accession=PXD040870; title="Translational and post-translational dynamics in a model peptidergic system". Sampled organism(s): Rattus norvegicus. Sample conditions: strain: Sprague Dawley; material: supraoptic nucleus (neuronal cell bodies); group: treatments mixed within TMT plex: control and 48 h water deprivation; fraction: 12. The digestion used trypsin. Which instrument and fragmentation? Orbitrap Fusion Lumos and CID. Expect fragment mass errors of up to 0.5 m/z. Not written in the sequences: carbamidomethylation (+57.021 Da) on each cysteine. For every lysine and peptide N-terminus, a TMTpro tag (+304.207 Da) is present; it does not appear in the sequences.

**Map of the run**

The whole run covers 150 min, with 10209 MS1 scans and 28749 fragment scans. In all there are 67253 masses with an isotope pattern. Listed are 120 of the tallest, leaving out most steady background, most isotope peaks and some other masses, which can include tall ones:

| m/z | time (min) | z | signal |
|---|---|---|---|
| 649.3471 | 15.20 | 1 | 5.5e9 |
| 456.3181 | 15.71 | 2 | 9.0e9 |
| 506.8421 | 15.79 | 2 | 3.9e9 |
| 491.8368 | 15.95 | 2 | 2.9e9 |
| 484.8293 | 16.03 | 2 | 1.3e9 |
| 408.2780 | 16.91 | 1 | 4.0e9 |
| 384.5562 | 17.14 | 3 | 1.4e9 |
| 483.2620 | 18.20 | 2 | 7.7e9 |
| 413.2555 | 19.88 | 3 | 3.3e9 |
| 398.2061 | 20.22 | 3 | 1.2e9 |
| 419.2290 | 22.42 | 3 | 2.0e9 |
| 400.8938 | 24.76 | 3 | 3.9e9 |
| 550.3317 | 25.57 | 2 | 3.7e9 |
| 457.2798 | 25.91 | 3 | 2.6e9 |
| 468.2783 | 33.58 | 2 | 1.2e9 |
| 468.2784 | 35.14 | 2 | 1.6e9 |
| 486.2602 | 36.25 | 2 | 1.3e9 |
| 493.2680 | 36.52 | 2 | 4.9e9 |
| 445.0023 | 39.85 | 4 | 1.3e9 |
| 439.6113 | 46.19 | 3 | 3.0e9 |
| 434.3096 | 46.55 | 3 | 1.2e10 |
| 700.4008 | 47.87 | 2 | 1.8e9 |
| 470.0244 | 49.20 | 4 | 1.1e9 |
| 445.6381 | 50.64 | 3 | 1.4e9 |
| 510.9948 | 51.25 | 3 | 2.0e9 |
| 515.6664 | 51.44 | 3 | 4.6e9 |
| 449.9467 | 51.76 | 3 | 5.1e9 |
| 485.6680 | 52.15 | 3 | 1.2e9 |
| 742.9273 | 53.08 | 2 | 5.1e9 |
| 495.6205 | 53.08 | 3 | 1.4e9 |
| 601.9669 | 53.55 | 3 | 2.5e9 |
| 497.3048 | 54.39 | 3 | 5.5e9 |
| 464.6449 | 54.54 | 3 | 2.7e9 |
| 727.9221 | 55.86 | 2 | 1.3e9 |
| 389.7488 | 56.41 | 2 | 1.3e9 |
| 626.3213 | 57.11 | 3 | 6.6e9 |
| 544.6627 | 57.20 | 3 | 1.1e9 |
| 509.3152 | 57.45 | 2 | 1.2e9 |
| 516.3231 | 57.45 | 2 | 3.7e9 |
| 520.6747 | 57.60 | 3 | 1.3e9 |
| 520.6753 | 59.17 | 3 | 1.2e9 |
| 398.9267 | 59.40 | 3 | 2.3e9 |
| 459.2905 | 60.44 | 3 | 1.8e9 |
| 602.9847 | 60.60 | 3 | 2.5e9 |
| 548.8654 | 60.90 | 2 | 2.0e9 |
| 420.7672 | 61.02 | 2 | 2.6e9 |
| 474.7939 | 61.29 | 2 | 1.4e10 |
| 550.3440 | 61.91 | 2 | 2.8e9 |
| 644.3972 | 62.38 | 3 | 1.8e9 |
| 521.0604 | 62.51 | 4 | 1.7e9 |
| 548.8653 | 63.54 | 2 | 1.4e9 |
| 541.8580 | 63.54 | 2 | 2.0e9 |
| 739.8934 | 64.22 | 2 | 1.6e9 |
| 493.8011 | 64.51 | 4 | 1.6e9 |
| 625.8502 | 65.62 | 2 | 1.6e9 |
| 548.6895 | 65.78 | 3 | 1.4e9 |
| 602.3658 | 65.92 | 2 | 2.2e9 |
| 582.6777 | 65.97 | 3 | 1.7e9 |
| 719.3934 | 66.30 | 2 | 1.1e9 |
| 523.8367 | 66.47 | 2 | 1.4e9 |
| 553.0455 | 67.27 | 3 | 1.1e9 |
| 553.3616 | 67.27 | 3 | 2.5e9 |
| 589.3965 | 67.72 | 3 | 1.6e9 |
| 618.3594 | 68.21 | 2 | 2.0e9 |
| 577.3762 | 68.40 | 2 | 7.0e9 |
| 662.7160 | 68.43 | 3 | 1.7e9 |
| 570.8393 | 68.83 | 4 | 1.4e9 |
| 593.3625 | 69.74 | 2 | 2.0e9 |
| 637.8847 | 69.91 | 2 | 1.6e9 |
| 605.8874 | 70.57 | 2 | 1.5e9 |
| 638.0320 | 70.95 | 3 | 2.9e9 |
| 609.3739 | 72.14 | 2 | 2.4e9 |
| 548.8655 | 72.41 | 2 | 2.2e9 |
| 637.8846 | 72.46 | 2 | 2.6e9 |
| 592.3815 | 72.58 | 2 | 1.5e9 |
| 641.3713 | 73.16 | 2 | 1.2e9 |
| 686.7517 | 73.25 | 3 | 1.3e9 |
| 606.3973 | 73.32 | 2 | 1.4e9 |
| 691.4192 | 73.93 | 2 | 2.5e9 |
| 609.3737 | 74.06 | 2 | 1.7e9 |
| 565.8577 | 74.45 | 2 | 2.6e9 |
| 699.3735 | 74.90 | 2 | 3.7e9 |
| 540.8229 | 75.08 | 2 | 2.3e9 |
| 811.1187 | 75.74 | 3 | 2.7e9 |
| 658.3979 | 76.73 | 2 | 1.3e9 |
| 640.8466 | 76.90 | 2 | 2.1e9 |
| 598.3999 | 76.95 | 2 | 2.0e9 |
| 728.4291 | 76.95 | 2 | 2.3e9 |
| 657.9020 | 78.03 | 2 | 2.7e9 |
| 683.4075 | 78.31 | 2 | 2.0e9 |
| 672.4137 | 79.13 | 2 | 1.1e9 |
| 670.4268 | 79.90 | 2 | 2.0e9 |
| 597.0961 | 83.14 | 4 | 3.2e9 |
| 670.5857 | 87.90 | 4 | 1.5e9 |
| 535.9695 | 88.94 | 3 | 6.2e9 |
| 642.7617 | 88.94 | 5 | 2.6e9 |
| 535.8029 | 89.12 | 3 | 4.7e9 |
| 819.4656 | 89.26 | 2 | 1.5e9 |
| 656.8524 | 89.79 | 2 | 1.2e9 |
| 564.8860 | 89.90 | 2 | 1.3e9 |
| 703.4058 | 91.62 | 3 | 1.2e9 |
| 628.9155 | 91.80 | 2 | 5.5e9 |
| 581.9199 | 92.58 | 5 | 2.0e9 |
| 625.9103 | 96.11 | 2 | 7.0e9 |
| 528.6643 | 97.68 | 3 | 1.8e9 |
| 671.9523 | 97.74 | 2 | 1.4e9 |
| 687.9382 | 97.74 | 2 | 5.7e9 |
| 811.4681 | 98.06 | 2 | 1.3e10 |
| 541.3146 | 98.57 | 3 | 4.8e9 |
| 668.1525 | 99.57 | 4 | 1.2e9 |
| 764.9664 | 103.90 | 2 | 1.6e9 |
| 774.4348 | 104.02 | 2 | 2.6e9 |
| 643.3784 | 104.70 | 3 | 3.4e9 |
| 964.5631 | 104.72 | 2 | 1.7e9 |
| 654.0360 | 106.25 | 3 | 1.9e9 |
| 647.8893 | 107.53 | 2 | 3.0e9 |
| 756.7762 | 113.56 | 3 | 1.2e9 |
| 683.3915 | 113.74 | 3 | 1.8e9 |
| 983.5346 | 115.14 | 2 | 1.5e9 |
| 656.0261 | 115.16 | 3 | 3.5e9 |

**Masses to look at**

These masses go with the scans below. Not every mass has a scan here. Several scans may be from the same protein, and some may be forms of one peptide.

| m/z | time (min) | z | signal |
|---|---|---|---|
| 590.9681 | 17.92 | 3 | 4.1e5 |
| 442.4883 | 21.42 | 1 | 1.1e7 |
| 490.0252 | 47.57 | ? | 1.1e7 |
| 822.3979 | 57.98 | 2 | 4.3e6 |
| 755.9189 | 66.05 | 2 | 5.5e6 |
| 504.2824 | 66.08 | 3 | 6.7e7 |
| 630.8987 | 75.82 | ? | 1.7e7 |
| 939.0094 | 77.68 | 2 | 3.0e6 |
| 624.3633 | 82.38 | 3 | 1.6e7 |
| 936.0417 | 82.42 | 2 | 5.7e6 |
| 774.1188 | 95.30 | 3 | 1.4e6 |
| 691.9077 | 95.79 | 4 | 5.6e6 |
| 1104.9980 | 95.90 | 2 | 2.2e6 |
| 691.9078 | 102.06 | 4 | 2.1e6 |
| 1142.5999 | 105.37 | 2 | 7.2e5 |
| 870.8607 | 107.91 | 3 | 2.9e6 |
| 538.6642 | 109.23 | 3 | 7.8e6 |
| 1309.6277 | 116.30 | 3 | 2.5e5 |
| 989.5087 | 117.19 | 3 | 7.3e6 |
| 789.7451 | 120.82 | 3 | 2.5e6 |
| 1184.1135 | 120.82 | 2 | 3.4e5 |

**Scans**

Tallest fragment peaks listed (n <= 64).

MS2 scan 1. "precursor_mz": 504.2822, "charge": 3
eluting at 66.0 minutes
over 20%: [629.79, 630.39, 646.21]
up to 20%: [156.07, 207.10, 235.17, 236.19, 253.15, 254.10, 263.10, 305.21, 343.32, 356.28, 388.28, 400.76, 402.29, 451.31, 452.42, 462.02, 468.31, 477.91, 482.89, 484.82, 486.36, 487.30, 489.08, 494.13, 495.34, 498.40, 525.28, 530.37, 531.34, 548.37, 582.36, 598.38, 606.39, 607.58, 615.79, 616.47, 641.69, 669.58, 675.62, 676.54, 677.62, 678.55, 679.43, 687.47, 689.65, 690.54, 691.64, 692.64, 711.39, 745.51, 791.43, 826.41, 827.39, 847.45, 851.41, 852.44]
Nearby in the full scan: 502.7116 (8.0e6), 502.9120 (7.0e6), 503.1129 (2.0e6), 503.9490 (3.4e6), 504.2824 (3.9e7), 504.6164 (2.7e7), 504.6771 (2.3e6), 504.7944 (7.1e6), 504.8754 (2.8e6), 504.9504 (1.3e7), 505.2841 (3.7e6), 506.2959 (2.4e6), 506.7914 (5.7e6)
Sequences that fit:
- YGWDKPH (confidence 99%)
From: Branched-chain-amino-acid aminotransferase, cytosolic (Bcat1, P54690)
Marked peaks: b5²⁺ at 629.79, y2 at 253.15, y2-H2O at 235.17, b6²⁺ at 678.55, b4 at 826.41, parent-H2O³⁺ at 498.40, y3²⁺ at 343.32, b4 isotope at 827.39, y1 at 156.07, b1 at 468.31, y5-H2O²⁺ at 484.82, b3 at 711.39, y4²⁺ at 400.76, b2 at 525.28

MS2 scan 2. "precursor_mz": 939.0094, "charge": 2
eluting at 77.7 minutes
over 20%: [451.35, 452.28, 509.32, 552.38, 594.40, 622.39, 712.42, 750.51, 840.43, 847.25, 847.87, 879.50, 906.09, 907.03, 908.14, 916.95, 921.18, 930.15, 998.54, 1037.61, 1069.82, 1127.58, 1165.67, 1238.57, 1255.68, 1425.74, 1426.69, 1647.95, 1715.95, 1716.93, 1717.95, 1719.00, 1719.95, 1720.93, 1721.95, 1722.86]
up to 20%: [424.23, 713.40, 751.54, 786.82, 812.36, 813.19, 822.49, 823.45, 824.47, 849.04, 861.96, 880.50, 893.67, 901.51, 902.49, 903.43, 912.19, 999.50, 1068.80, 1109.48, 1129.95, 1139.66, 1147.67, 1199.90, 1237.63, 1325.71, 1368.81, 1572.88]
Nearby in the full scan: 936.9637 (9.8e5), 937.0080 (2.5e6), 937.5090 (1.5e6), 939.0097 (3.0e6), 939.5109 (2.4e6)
Sequences that fit:
- FGIQEGTQCTK (confidence 99%)
From: Collectin-12 (Colec12, Q4V885)
Marked peaks: y6 at 998.54, b5 at 879.50, parent-H2O²⁺ at 930.15, y10 at 1425.74, y8 at 1255.68, b4 at 750.51, b3 at 622.39, y3 at 712.42, y7 at 1127.58, b8 at 1165.67, b1 at 452.28, b2 at 509.32, y1 at 451.35, y2 at 552.38, y4 at 840.43, y8-NH3 at 1238.57, a3 at 594.40, b7 at 1037.61, y4-NH3 at 823.45, b9 at 1325.71, y9 at 1368.81, b4 isotope at 751.54, a1 at 424.23, b8-H2O at 1147.67, b5 isotope at 880.50, y8-H2O at 1237.63, y4-H2O at 822.49, y7-H2O at 1109.48, y6 isotope at 999.50

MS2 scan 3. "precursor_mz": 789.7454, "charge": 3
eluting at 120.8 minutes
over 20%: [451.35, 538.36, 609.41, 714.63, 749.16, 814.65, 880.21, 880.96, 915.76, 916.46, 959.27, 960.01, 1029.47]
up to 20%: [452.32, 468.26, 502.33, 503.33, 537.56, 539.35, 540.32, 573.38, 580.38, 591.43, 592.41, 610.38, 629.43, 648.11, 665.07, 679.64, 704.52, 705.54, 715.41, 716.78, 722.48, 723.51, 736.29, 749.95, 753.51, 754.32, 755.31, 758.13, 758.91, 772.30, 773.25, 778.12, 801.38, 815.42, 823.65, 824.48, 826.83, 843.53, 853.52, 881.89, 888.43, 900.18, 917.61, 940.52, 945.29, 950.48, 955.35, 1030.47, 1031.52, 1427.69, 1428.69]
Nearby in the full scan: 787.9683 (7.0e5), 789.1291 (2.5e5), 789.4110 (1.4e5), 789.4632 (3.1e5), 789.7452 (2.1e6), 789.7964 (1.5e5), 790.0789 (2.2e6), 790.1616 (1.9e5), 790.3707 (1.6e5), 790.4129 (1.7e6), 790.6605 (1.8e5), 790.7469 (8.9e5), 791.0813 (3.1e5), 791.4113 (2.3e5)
Sequences that fit:
- YCNTWPMAVSMLASK (confidence 99%)
From: Sorbitol dehydrogenase (Sord, P27867)
Marked peaks: b13²⁺ at 915.76, b12²⁺ at 880.21, y2 at 538.36, y1 at 451.35, b14²⁺ at 959.27, b11-H2O²⁺ at 814.65, b9²⁺ at 714.63, y3 at 609.41, b5 at 1029.47, b8²⁺ at 665.07, b5 isotope at 1030.47, y2 isotope at 539.35, y1 isotope at 452.32, y4 at 722.48, b11²⁺ at 823.65, y3 isotope at 610.38, b10²⁺ at 758.13, y3-H2O at 591.43, y14²⁺ at 950.48, b4 at 843.53, y4-H2O at 704.52, y4 isotope at 723.51, b1 at 468.26, b9 at 1427.69, y6 at 940.52, y5 at 853.52, y4-H2O isotope at 705.54, b7²⁺ at 629.43

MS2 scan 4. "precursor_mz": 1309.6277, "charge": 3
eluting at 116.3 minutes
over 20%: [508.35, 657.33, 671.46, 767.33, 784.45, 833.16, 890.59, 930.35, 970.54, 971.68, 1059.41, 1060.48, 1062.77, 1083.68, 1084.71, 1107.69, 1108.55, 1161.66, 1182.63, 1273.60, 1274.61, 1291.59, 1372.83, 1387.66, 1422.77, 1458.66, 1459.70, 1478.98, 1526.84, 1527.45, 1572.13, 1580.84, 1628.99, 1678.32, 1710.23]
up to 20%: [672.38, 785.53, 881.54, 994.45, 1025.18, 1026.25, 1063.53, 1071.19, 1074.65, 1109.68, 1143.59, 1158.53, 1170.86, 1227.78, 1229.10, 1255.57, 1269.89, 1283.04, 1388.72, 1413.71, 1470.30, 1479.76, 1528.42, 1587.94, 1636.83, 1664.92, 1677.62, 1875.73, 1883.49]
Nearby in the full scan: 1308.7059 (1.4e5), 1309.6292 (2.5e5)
Sequences that fit:
- MGCNYGSSLLAQCEAAEN[Deamidated]GCHQVLWLYGK via the M+1 peak (confidence 90%)
From: Branched-chain-amino-acid aminotransferase, cytosolic (Bcat1, P54690)
Marked peaks: y5 at 970.54, y4 at 784.45, y3 at 671.46, y11²⁺ at 833.16, y6 at 1083.68, b24²⁺ at 1478.98, b10 at 1387.66, y7 at 1182.63, y2 at 508.35, y17-H2O²⁺ or b8 at 1161.66, y6 isotope at 1084.71, y5 isotope at 971.68, b11 isotope at 1459.70, b22²⁺ at 1372.83, b11 at 1458.66, b27²⁺ at 1710.23, y12²⁺ at 890.59, b5 at 930.35, b4 at 767.33, y15²⁺ at 1026.25, b14 at 1875.73, y17²⁺ at 1170.86, y4 isotope at 785.53, b10 isotope at 1388.72, y3 isotope at 672.38, b8-H2O at 1143.59, y11 at 1664.92, y23²⁺ or b24-NH3²⁺ at 1470.30

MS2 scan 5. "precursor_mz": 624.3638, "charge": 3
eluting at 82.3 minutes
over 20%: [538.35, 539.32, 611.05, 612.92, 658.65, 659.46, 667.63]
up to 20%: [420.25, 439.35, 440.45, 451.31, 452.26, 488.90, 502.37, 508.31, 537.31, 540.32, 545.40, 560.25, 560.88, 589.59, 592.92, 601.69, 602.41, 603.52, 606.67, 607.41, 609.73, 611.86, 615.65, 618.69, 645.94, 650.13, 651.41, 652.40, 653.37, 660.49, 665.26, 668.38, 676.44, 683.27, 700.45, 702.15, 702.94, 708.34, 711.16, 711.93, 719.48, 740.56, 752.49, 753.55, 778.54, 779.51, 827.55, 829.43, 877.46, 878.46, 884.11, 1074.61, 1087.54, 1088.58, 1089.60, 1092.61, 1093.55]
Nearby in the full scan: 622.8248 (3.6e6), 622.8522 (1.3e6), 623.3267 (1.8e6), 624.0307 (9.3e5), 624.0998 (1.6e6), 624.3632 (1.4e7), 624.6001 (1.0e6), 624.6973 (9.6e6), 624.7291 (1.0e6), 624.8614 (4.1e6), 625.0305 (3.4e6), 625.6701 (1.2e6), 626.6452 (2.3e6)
Sequences that fit:
- ADSSLVNQTISK (confidence 99%)
From: Coiled-coil domain-containing protein 91 (Ccdc91, Q6AY97)
Marked peaks: b10-H2O²⁺ at 658.65, y2 at 538.35, b9²⁺ at 611.05, y2 isotope at 539.32, b10²⁺ at 667.63, b11²⁺ at 711.16, y1 at 451.31, y3 at 651.41, b9-H2O²⁺ at 601.69, y1 isotope at 452.26, b6 at 877.46, y3 isotope at 652.40, y4 at 752.49, b6 isotope at 878.46, b5 at 778.54, b6²⁺ at 439.35

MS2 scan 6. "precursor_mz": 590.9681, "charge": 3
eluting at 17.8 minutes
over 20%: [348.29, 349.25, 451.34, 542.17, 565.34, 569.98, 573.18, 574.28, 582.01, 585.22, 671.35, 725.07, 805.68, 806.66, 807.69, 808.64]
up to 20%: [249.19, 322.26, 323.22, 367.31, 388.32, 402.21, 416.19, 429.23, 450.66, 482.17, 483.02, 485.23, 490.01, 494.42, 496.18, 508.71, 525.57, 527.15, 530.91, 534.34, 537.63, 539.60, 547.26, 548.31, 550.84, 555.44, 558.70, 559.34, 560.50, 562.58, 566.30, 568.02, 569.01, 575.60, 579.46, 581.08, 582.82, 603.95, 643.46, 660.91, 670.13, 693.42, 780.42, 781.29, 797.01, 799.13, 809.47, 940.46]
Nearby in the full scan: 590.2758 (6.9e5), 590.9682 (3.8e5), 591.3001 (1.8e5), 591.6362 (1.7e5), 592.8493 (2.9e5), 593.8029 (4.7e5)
Sequences that fit:
- QTHCCSQNK (confidence 99%)
From: Carboxypeptidase (Ctsa, A6JXC2)
Marked peaks: parent-H2O³⁺ at 585.22, b3 at 671.35, y2 at 565.34, y1 at 451.34, b8²⁺ or y8-H2O²⁺ at 660.91, y4 at 780.42, b5²⁺ at 496.18, b6-H2O²⁺ at 530.91, y6²⁺ at 550.84, b4²⁺ at 416.19, y2-H2O at 547.26, y3 at 693.42, b6²⁺ at 539.60, b7²⁺ at 603.95, y5 at 940.46, b2 at 534.34, y8²⁺ at 670.13, y2 isotope at 566.30, y4 isotope at 781.29, a3 at 643.46

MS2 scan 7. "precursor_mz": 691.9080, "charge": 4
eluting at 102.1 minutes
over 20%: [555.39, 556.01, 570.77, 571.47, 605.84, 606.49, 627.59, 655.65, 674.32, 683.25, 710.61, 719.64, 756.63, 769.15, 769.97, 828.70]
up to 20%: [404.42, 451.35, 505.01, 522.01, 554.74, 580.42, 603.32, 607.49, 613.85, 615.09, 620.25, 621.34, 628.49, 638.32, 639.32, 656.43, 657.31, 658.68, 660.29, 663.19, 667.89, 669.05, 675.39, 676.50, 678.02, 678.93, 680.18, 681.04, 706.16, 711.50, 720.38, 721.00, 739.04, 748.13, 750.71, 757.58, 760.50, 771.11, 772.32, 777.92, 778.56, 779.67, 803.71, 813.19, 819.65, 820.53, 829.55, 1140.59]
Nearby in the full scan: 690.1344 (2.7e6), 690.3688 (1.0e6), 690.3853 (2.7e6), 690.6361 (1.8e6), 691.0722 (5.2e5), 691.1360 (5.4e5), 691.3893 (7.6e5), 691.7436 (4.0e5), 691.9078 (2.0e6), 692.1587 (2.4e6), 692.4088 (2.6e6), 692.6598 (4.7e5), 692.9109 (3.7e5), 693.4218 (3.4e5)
Sequences that fit: none found

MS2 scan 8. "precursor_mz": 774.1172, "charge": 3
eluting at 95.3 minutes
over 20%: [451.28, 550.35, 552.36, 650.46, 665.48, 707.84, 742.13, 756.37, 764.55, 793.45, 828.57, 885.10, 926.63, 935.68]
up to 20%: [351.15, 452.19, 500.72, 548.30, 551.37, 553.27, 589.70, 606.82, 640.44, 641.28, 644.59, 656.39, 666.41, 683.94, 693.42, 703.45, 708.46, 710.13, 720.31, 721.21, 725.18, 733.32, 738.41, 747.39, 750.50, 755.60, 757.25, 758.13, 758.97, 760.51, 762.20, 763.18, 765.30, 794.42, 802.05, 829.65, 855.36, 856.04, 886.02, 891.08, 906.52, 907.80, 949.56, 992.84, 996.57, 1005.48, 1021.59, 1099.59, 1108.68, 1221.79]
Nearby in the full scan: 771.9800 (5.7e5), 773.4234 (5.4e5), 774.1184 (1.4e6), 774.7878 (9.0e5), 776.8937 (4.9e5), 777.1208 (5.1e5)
Sequences that fit:
- LTHSEQVLSDLQLTK (confidence 99%)
From: Thyroid hormone receptor interactor 11 (Trip11, A0A8I5ZKA2)
Marked peaks: b13²⁺ at 885.10, b12²⁺ at 828.57, y2 at 552.36, b10²⁺ at 707.84, y3 at 665.48, b14²⁺ at 935.68, y1 at 451.28, b14-H2O²⁺ at 926.63, b11²⁺ at 764.55, b7²⁺ at 550.35, y4 at 793.45, b9²⁺ at 650.46, b8²⁺ at 606.82, y2 isotope at 553.27, y7 at 1108.68, y4 isotope at 794.42, b9-H2O²⁺ at 641.28, y5 at 906.52, y6 at 1021.59, y3 isotope at 666.41, b6²⁺ at 500.72, b3 at 656.39, y1 isotope at 452.19, y8 at 1221.79, b7 at 1099.59

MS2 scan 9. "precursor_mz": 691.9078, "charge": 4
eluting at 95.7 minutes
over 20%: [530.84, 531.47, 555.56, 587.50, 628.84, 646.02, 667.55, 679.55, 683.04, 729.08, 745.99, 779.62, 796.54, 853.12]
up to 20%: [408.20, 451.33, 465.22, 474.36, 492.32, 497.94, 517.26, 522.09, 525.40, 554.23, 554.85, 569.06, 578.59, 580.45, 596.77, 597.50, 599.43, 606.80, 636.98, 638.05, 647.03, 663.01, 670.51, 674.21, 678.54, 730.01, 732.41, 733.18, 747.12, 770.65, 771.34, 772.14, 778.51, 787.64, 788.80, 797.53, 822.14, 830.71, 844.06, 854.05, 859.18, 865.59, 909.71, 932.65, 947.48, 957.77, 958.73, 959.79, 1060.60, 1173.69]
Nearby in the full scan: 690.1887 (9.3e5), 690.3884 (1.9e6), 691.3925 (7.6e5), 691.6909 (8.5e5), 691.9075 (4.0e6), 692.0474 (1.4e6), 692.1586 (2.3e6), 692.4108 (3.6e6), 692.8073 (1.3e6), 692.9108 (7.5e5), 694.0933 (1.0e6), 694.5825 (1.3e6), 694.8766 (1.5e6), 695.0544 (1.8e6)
Sequences that fit:
- VISQTNLITTVT[Phospho]PEKK (confidence 70%)
- VISQTNLITT[Phospho]VTPEKK (confidence 25%)
From: Erythrocyte membrane protein band 4.1-like 3 (Epb41l3, A6KF70)
Marked peaks for the leading candidate: y8²⁺ at 796.54, y5²⁺ or y12-H3PO4³⁺ at 646.02, y4²⁺ at 555.56, b7²⁺ at 530.84, b11-H2O²⁺ at 729.08, b8²⁺ at 587.50, parent-H3PO4⁴⁺ at 667.55, y9²⁺ at 853.12, y7²⁺ at 745.99, b10-H2O²⁺ at 679.55, y8³⁺ at 531.47, b12-H3PO4²⁺ at 779.62, b9-H2O²⁺ at 628.84, b9²⁺ at 638.05, y1 at 451.33, y9³⁺ at 569.06, b7 at 1060.60, b2 at 517.26, b8 at 1173.69, y2-H2O at 865.59, b6 at 947.48, b4 at 732.41, y10²⁺ at 909.71

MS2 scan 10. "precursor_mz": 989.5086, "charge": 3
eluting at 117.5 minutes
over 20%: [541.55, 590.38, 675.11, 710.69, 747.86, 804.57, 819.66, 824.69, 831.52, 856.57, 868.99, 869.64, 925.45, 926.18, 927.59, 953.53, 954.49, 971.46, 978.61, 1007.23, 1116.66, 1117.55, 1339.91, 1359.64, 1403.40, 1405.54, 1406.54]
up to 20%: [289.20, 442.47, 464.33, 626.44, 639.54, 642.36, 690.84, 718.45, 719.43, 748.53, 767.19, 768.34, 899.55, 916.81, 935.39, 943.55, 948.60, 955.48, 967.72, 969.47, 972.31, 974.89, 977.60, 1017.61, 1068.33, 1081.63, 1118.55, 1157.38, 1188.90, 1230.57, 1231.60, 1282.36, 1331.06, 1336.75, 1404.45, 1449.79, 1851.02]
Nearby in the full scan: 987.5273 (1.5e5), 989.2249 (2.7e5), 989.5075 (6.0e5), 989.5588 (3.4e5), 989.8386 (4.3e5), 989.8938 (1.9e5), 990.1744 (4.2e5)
Sequences that fit:
- SLITHAPNLENIELYWNSYN[Deamidated]NR (confidence 90%)
- SLITHAPNLENIELYWN[Deamidated]SYNNR (confidence 5%)
From: Protein NDRG2 (Ndrg2, Q8VBU2)
Marked peaks for the leading candidate: b14²⁺ at 925.45, y15²⁺ at 971.46, y8 at 1117.55, b20²⁺ at 1339.91, b6 at 927.59, y7 at 954.49, b12²⁺ at 804.57, b13²⁺ at 868.99, b15²⁺ at 1007.23, y10 at 1359.64, b5 at 856.57, b11²⁺ at 747.86, a3 at 590.38, y9 at 1230.57, y6 at 768.34, b17²⁺ at 1157.38, b4 at 719.43, y8 isotope at 1118.55, b6²⁺ at 464.33, b10²⁺ at 690.84, y2 at 289.20, b19²⁺ at 1282.36, y7 isotope at 955.48, b9²⁺ at 626.44

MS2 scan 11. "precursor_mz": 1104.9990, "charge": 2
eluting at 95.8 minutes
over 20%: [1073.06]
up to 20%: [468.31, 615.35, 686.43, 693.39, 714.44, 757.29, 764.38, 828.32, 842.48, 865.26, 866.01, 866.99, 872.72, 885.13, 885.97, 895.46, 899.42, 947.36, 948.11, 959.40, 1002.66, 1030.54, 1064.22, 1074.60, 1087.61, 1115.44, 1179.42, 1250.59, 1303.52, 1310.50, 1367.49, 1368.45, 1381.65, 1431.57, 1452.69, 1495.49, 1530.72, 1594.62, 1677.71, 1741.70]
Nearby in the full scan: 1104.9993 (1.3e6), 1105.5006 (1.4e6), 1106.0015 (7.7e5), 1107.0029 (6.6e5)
Sequences that fit:
- YFVQGMGYMASSCM[Oxidation]TR (confidence 99%)
From: Protein NDRG2 (Ndrg2, Q8VBU2)
Marked peaks: b4 at 842.48, b6 at 1030.54, b3 at 714.44, y12 at 1367.49, b2 at 615.35, b1 at 468.31, y13 at 1495.49, y10 at 1179.42, y15 at 1741.70, b8 at 1250.59, b9 at 1381.65, b10 at 1452.69, b5 at 899.42, y7 at 828.32, y6 at 757.29, a3 at 686.43, y12 isotope at 1368.45

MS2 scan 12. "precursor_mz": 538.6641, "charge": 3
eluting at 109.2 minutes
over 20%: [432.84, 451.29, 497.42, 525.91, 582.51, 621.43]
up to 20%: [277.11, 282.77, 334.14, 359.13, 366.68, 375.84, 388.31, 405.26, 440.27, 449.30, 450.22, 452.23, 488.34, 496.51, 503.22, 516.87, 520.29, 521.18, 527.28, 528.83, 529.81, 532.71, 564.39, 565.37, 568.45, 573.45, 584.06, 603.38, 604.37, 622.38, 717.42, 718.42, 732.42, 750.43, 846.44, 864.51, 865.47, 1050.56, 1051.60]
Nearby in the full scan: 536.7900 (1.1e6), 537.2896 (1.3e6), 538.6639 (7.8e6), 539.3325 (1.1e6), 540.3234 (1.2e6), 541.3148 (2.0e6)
Sequences that fit:
- AVELFEGLK (confidence 99%)
From: Branched-chain-amino-acid aminotransferase, cytosolic (Bcat1, P54690)
Marked peaks: b8²⁺ at 582.51, y1 at 451.29, b7²⁺ at 525.91, b6²⁺ at 497.42, y3 at 621.43, b5²⁺ at 432.84, b4 at 717.42, y1 isotope at 452.23, y2 at 564.39, b7 at 1050.56, y3 isotope at 622.38, b5 at 864.51, b7 isotope at 1051.60, y4²⁺ at 375.84, b4 isotope at 718.42, y4 at 750.43, y2 isotope at 565.37, y5²⁺ at 449.30, y3-H2O at 603.38, b8-H2O²⁺ at 573.45, b6-H2O²⁺ at 488.34, b5 isotope at 865.47, parent-H2O³⁺ at 532.71, b4²⁺ at 359.13

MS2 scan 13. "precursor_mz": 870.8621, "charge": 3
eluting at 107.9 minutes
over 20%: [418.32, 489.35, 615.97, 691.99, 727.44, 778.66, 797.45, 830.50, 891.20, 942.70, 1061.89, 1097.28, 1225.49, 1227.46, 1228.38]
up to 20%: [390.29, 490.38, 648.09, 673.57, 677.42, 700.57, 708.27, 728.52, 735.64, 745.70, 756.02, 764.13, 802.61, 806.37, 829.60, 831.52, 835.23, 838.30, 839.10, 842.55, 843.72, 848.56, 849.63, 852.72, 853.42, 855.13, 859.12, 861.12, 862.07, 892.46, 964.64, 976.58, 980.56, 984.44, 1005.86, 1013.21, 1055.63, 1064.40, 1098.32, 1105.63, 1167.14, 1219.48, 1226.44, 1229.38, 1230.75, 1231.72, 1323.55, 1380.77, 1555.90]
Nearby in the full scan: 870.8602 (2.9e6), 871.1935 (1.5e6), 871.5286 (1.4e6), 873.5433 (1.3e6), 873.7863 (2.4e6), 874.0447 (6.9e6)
Sequences that fit:
- IAPPFPQPLDAKPLLTQR (confidence 99%)
From: Leucine-rich repeat-containing protein 7 (Lrrc7, P70587)
Marked peaks: y16²⁺ at 1061.89, y17²⁺ at 1097.28, y8²⁺ at 615.97, y11²⁺ at 778.66, y13²⁺ at 891.20, b2 at 489.35, b5 at 830.50, b1 at 418.32, y6 at 727.44, b12²⁺ at 942.70, y8 at 1230.75, y15²⁺ at 1013.21, b7 at 1055.63, y11 at 1555.90, b5 isotope at 831.52, y16³⁺ at 708.27, b10 at 1380.77, a1 at 390.29, y6 isotope at 728.52, y12²⁺ at 842.55, y9²⁺ at 673.57, b2 isotope at 490.38, y8 isotope at 1231.72, y14²⁺ at 964.64

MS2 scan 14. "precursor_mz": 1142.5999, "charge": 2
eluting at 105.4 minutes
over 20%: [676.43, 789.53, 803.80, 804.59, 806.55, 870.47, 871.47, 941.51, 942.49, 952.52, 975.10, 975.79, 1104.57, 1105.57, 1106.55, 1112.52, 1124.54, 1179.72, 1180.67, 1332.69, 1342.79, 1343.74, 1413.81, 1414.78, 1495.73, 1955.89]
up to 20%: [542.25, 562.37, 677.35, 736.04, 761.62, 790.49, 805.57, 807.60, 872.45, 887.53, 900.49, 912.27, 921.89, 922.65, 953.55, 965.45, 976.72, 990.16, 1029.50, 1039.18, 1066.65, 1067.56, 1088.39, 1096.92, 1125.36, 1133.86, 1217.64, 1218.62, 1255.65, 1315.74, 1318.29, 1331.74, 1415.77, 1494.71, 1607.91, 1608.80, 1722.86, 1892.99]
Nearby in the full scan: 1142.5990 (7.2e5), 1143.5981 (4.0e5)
Sequences that fit:
- SGLNIYN[Deamidated]LYAPCAGGVPGR (confidence 55%)
- SGLNIYNLYAPCAGGVPGR via the M+1 peak (confidence 25%)
- SGLN[Deamidated]IYNLYAPCAGGVPGR (confidence 10%)
From: Carboxypeptidase (Ctsa, A6JXC2)
Marked peaks for the leading candidate: y9 at 870.47, b10 at 1414.78, y9 isotope at 871.47, b9 at 1343.74, y10 at 941.51, y14 at 1495.73, b5 at 789.53, b8 at 1180.67, y11 at 1104.57, y13 at 1332.69, b4 at 676.43, b6 at 952.52, b16 at 1955.89, parent-H2O²⁺ at 1133.86, b7 at 1067.56, b11-NH3 at 1494.71, b5 isotope at 790.49, b6 isotope at 953.55, y16 at 1722.86, y15 at 1608.80, y12 at 1217.64, y18 at 1892.99, y6 at 542.25, b10 isotope at 1415.77, b4 isotope at 677.35, b3 at 562.37, a5 at 761.62

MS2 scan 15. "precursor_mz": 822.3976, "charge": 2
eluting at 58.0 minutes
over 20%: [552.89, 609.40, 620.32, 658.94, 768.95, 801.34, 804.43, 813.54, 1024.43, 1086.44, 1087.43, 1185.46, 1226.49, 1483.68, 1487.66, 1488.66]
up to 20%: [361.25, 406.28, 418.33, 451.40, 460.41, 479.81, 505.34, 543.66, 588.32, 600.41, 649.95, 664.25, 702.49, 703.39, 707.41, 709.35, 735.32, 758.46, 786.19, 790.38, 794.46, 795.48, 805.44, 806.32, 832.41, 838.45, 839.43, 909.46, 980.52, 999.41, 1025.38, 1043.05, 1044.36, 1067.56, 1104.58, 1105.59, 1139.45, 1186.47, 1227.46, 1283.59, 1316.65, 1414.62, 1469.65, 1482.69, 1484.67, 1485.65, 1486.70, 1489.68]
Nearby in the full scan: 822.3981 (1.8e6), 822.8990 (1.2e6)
Sequences that fit:
- LSDSMAASSEGER (confidence 99%)
From: Thyroid hormone receptor interactor 11 (Trip11, A0A8I5ZKA2)
Marked peaks: y10 at 1024.43, b3 at 620.32, y12 at 1226.49, parent-H2O²⁺ at 813.54, b1 at 418.33, y10 isotope at 1025.38, b7 at 980.52, b6 at 909.46, b10 at 1283.59, y8 at 806.32, y3 at 361.25, y12 isotope at 1227.46, b12 at 1469.65, y6 at 664.25, y7 at 735.32, b5 at 838.45, y11 at 1139.45, b8 at 1067.56, b4 at 707.41, b2 at 505.34

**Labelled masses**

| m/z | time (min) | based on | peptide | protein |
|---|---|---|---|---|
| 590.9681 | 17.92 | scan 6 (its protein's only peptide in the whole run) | QTHCCSQNK | Ctsa (rests on one peptide) |
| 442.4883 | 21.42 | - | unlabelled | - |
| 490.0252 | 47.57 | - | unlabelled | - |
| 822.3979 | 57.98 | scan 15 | LSDSMAASSEGER | Trip11 |
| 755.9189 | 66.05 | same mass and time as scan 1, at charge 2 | YGWDKPH | Bcat1 |
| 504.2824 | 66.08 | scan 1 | YGWDKPH | Bcat1 |
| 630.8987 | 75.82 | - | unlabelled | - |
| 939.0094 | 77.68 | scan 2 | FGIQEGTQCTK | Colec12 |
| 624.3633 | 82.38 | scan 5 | ADSSLVNQTISK | Ccdc91 |
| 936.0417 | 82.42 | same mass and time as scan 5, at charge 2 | ADSSLVNQTISK | Ccdc91 |
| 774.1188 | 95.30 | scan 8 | LTHSEQVLSDLQLTK | Trip11 |
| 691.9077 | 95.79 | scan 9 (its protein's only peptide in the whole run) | VISQTNLITTVT[Phospho]PEKK (site uncertain) | Epb41l3 (rests on one peptide) |
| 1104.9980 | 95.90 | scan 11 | YFVQGMGYMASSCM[Oxidation]TR | Ndrg2 |
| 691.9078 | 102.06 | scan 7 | unlabelled | - |
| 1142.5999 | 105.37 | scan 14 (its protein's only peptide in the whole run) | SGLNIYN[Deamidated]LYAPCAGGVPGR (uncertain) | Ctsa (rests on one peptide) |
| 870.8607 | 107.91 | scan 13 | IAPPFPQPLDAKPLLTQR | Lrrc7 |
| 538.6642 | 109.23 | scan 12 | AVELFEGLK | Bcat1 |
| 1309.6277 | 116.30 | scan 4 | MGCNYGSSLLAQCEAAEN[Deamidated]GCHQVLWLYGK via the M+1 peak | Bcat1 |
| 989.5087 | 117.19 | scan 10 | SLITHAPNLENIELYWNSYN[Deamidated]NR (site uncertain) | Ndrg2 |
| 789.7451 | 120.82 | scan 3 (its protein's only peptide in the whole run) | YCNTWPMAVSMLASK | Sord (rests on one peptide) |
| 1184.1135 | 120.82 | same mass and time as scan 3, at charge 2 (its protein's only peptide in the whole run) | YCNTWPMAVSMLASK | Sord (rests on one peptide) |

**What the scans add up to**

- Scans 1, 4 and 12: 3 peptides of Branched-chain-amino-acid aminotransferase, cytosolic (Bcat1, P54690). These scans cover residues 91-97, 116-124 and 248-276 of its 411 residues.
- Scans 6 and 14: 2 peptides of Carboxypeptidase (Ctsa, A6JXC2). These scans cover residues 250-258 and 283-301 of its 493 residues.
- Scans 8 and 15: 2 peptides of Thyroid hormone receptor interactor 11 (Trip11, A0A8I5ZKA2). These scans cover residues 527-541 and 1333-1345 of its 1914 residues.
- Scans 10 and 11: 2 peptides of Protein NDRG2 (Ndrg2, Q8VBU2). These scans cover residues 219-240 and 309-324 of its 371 residues.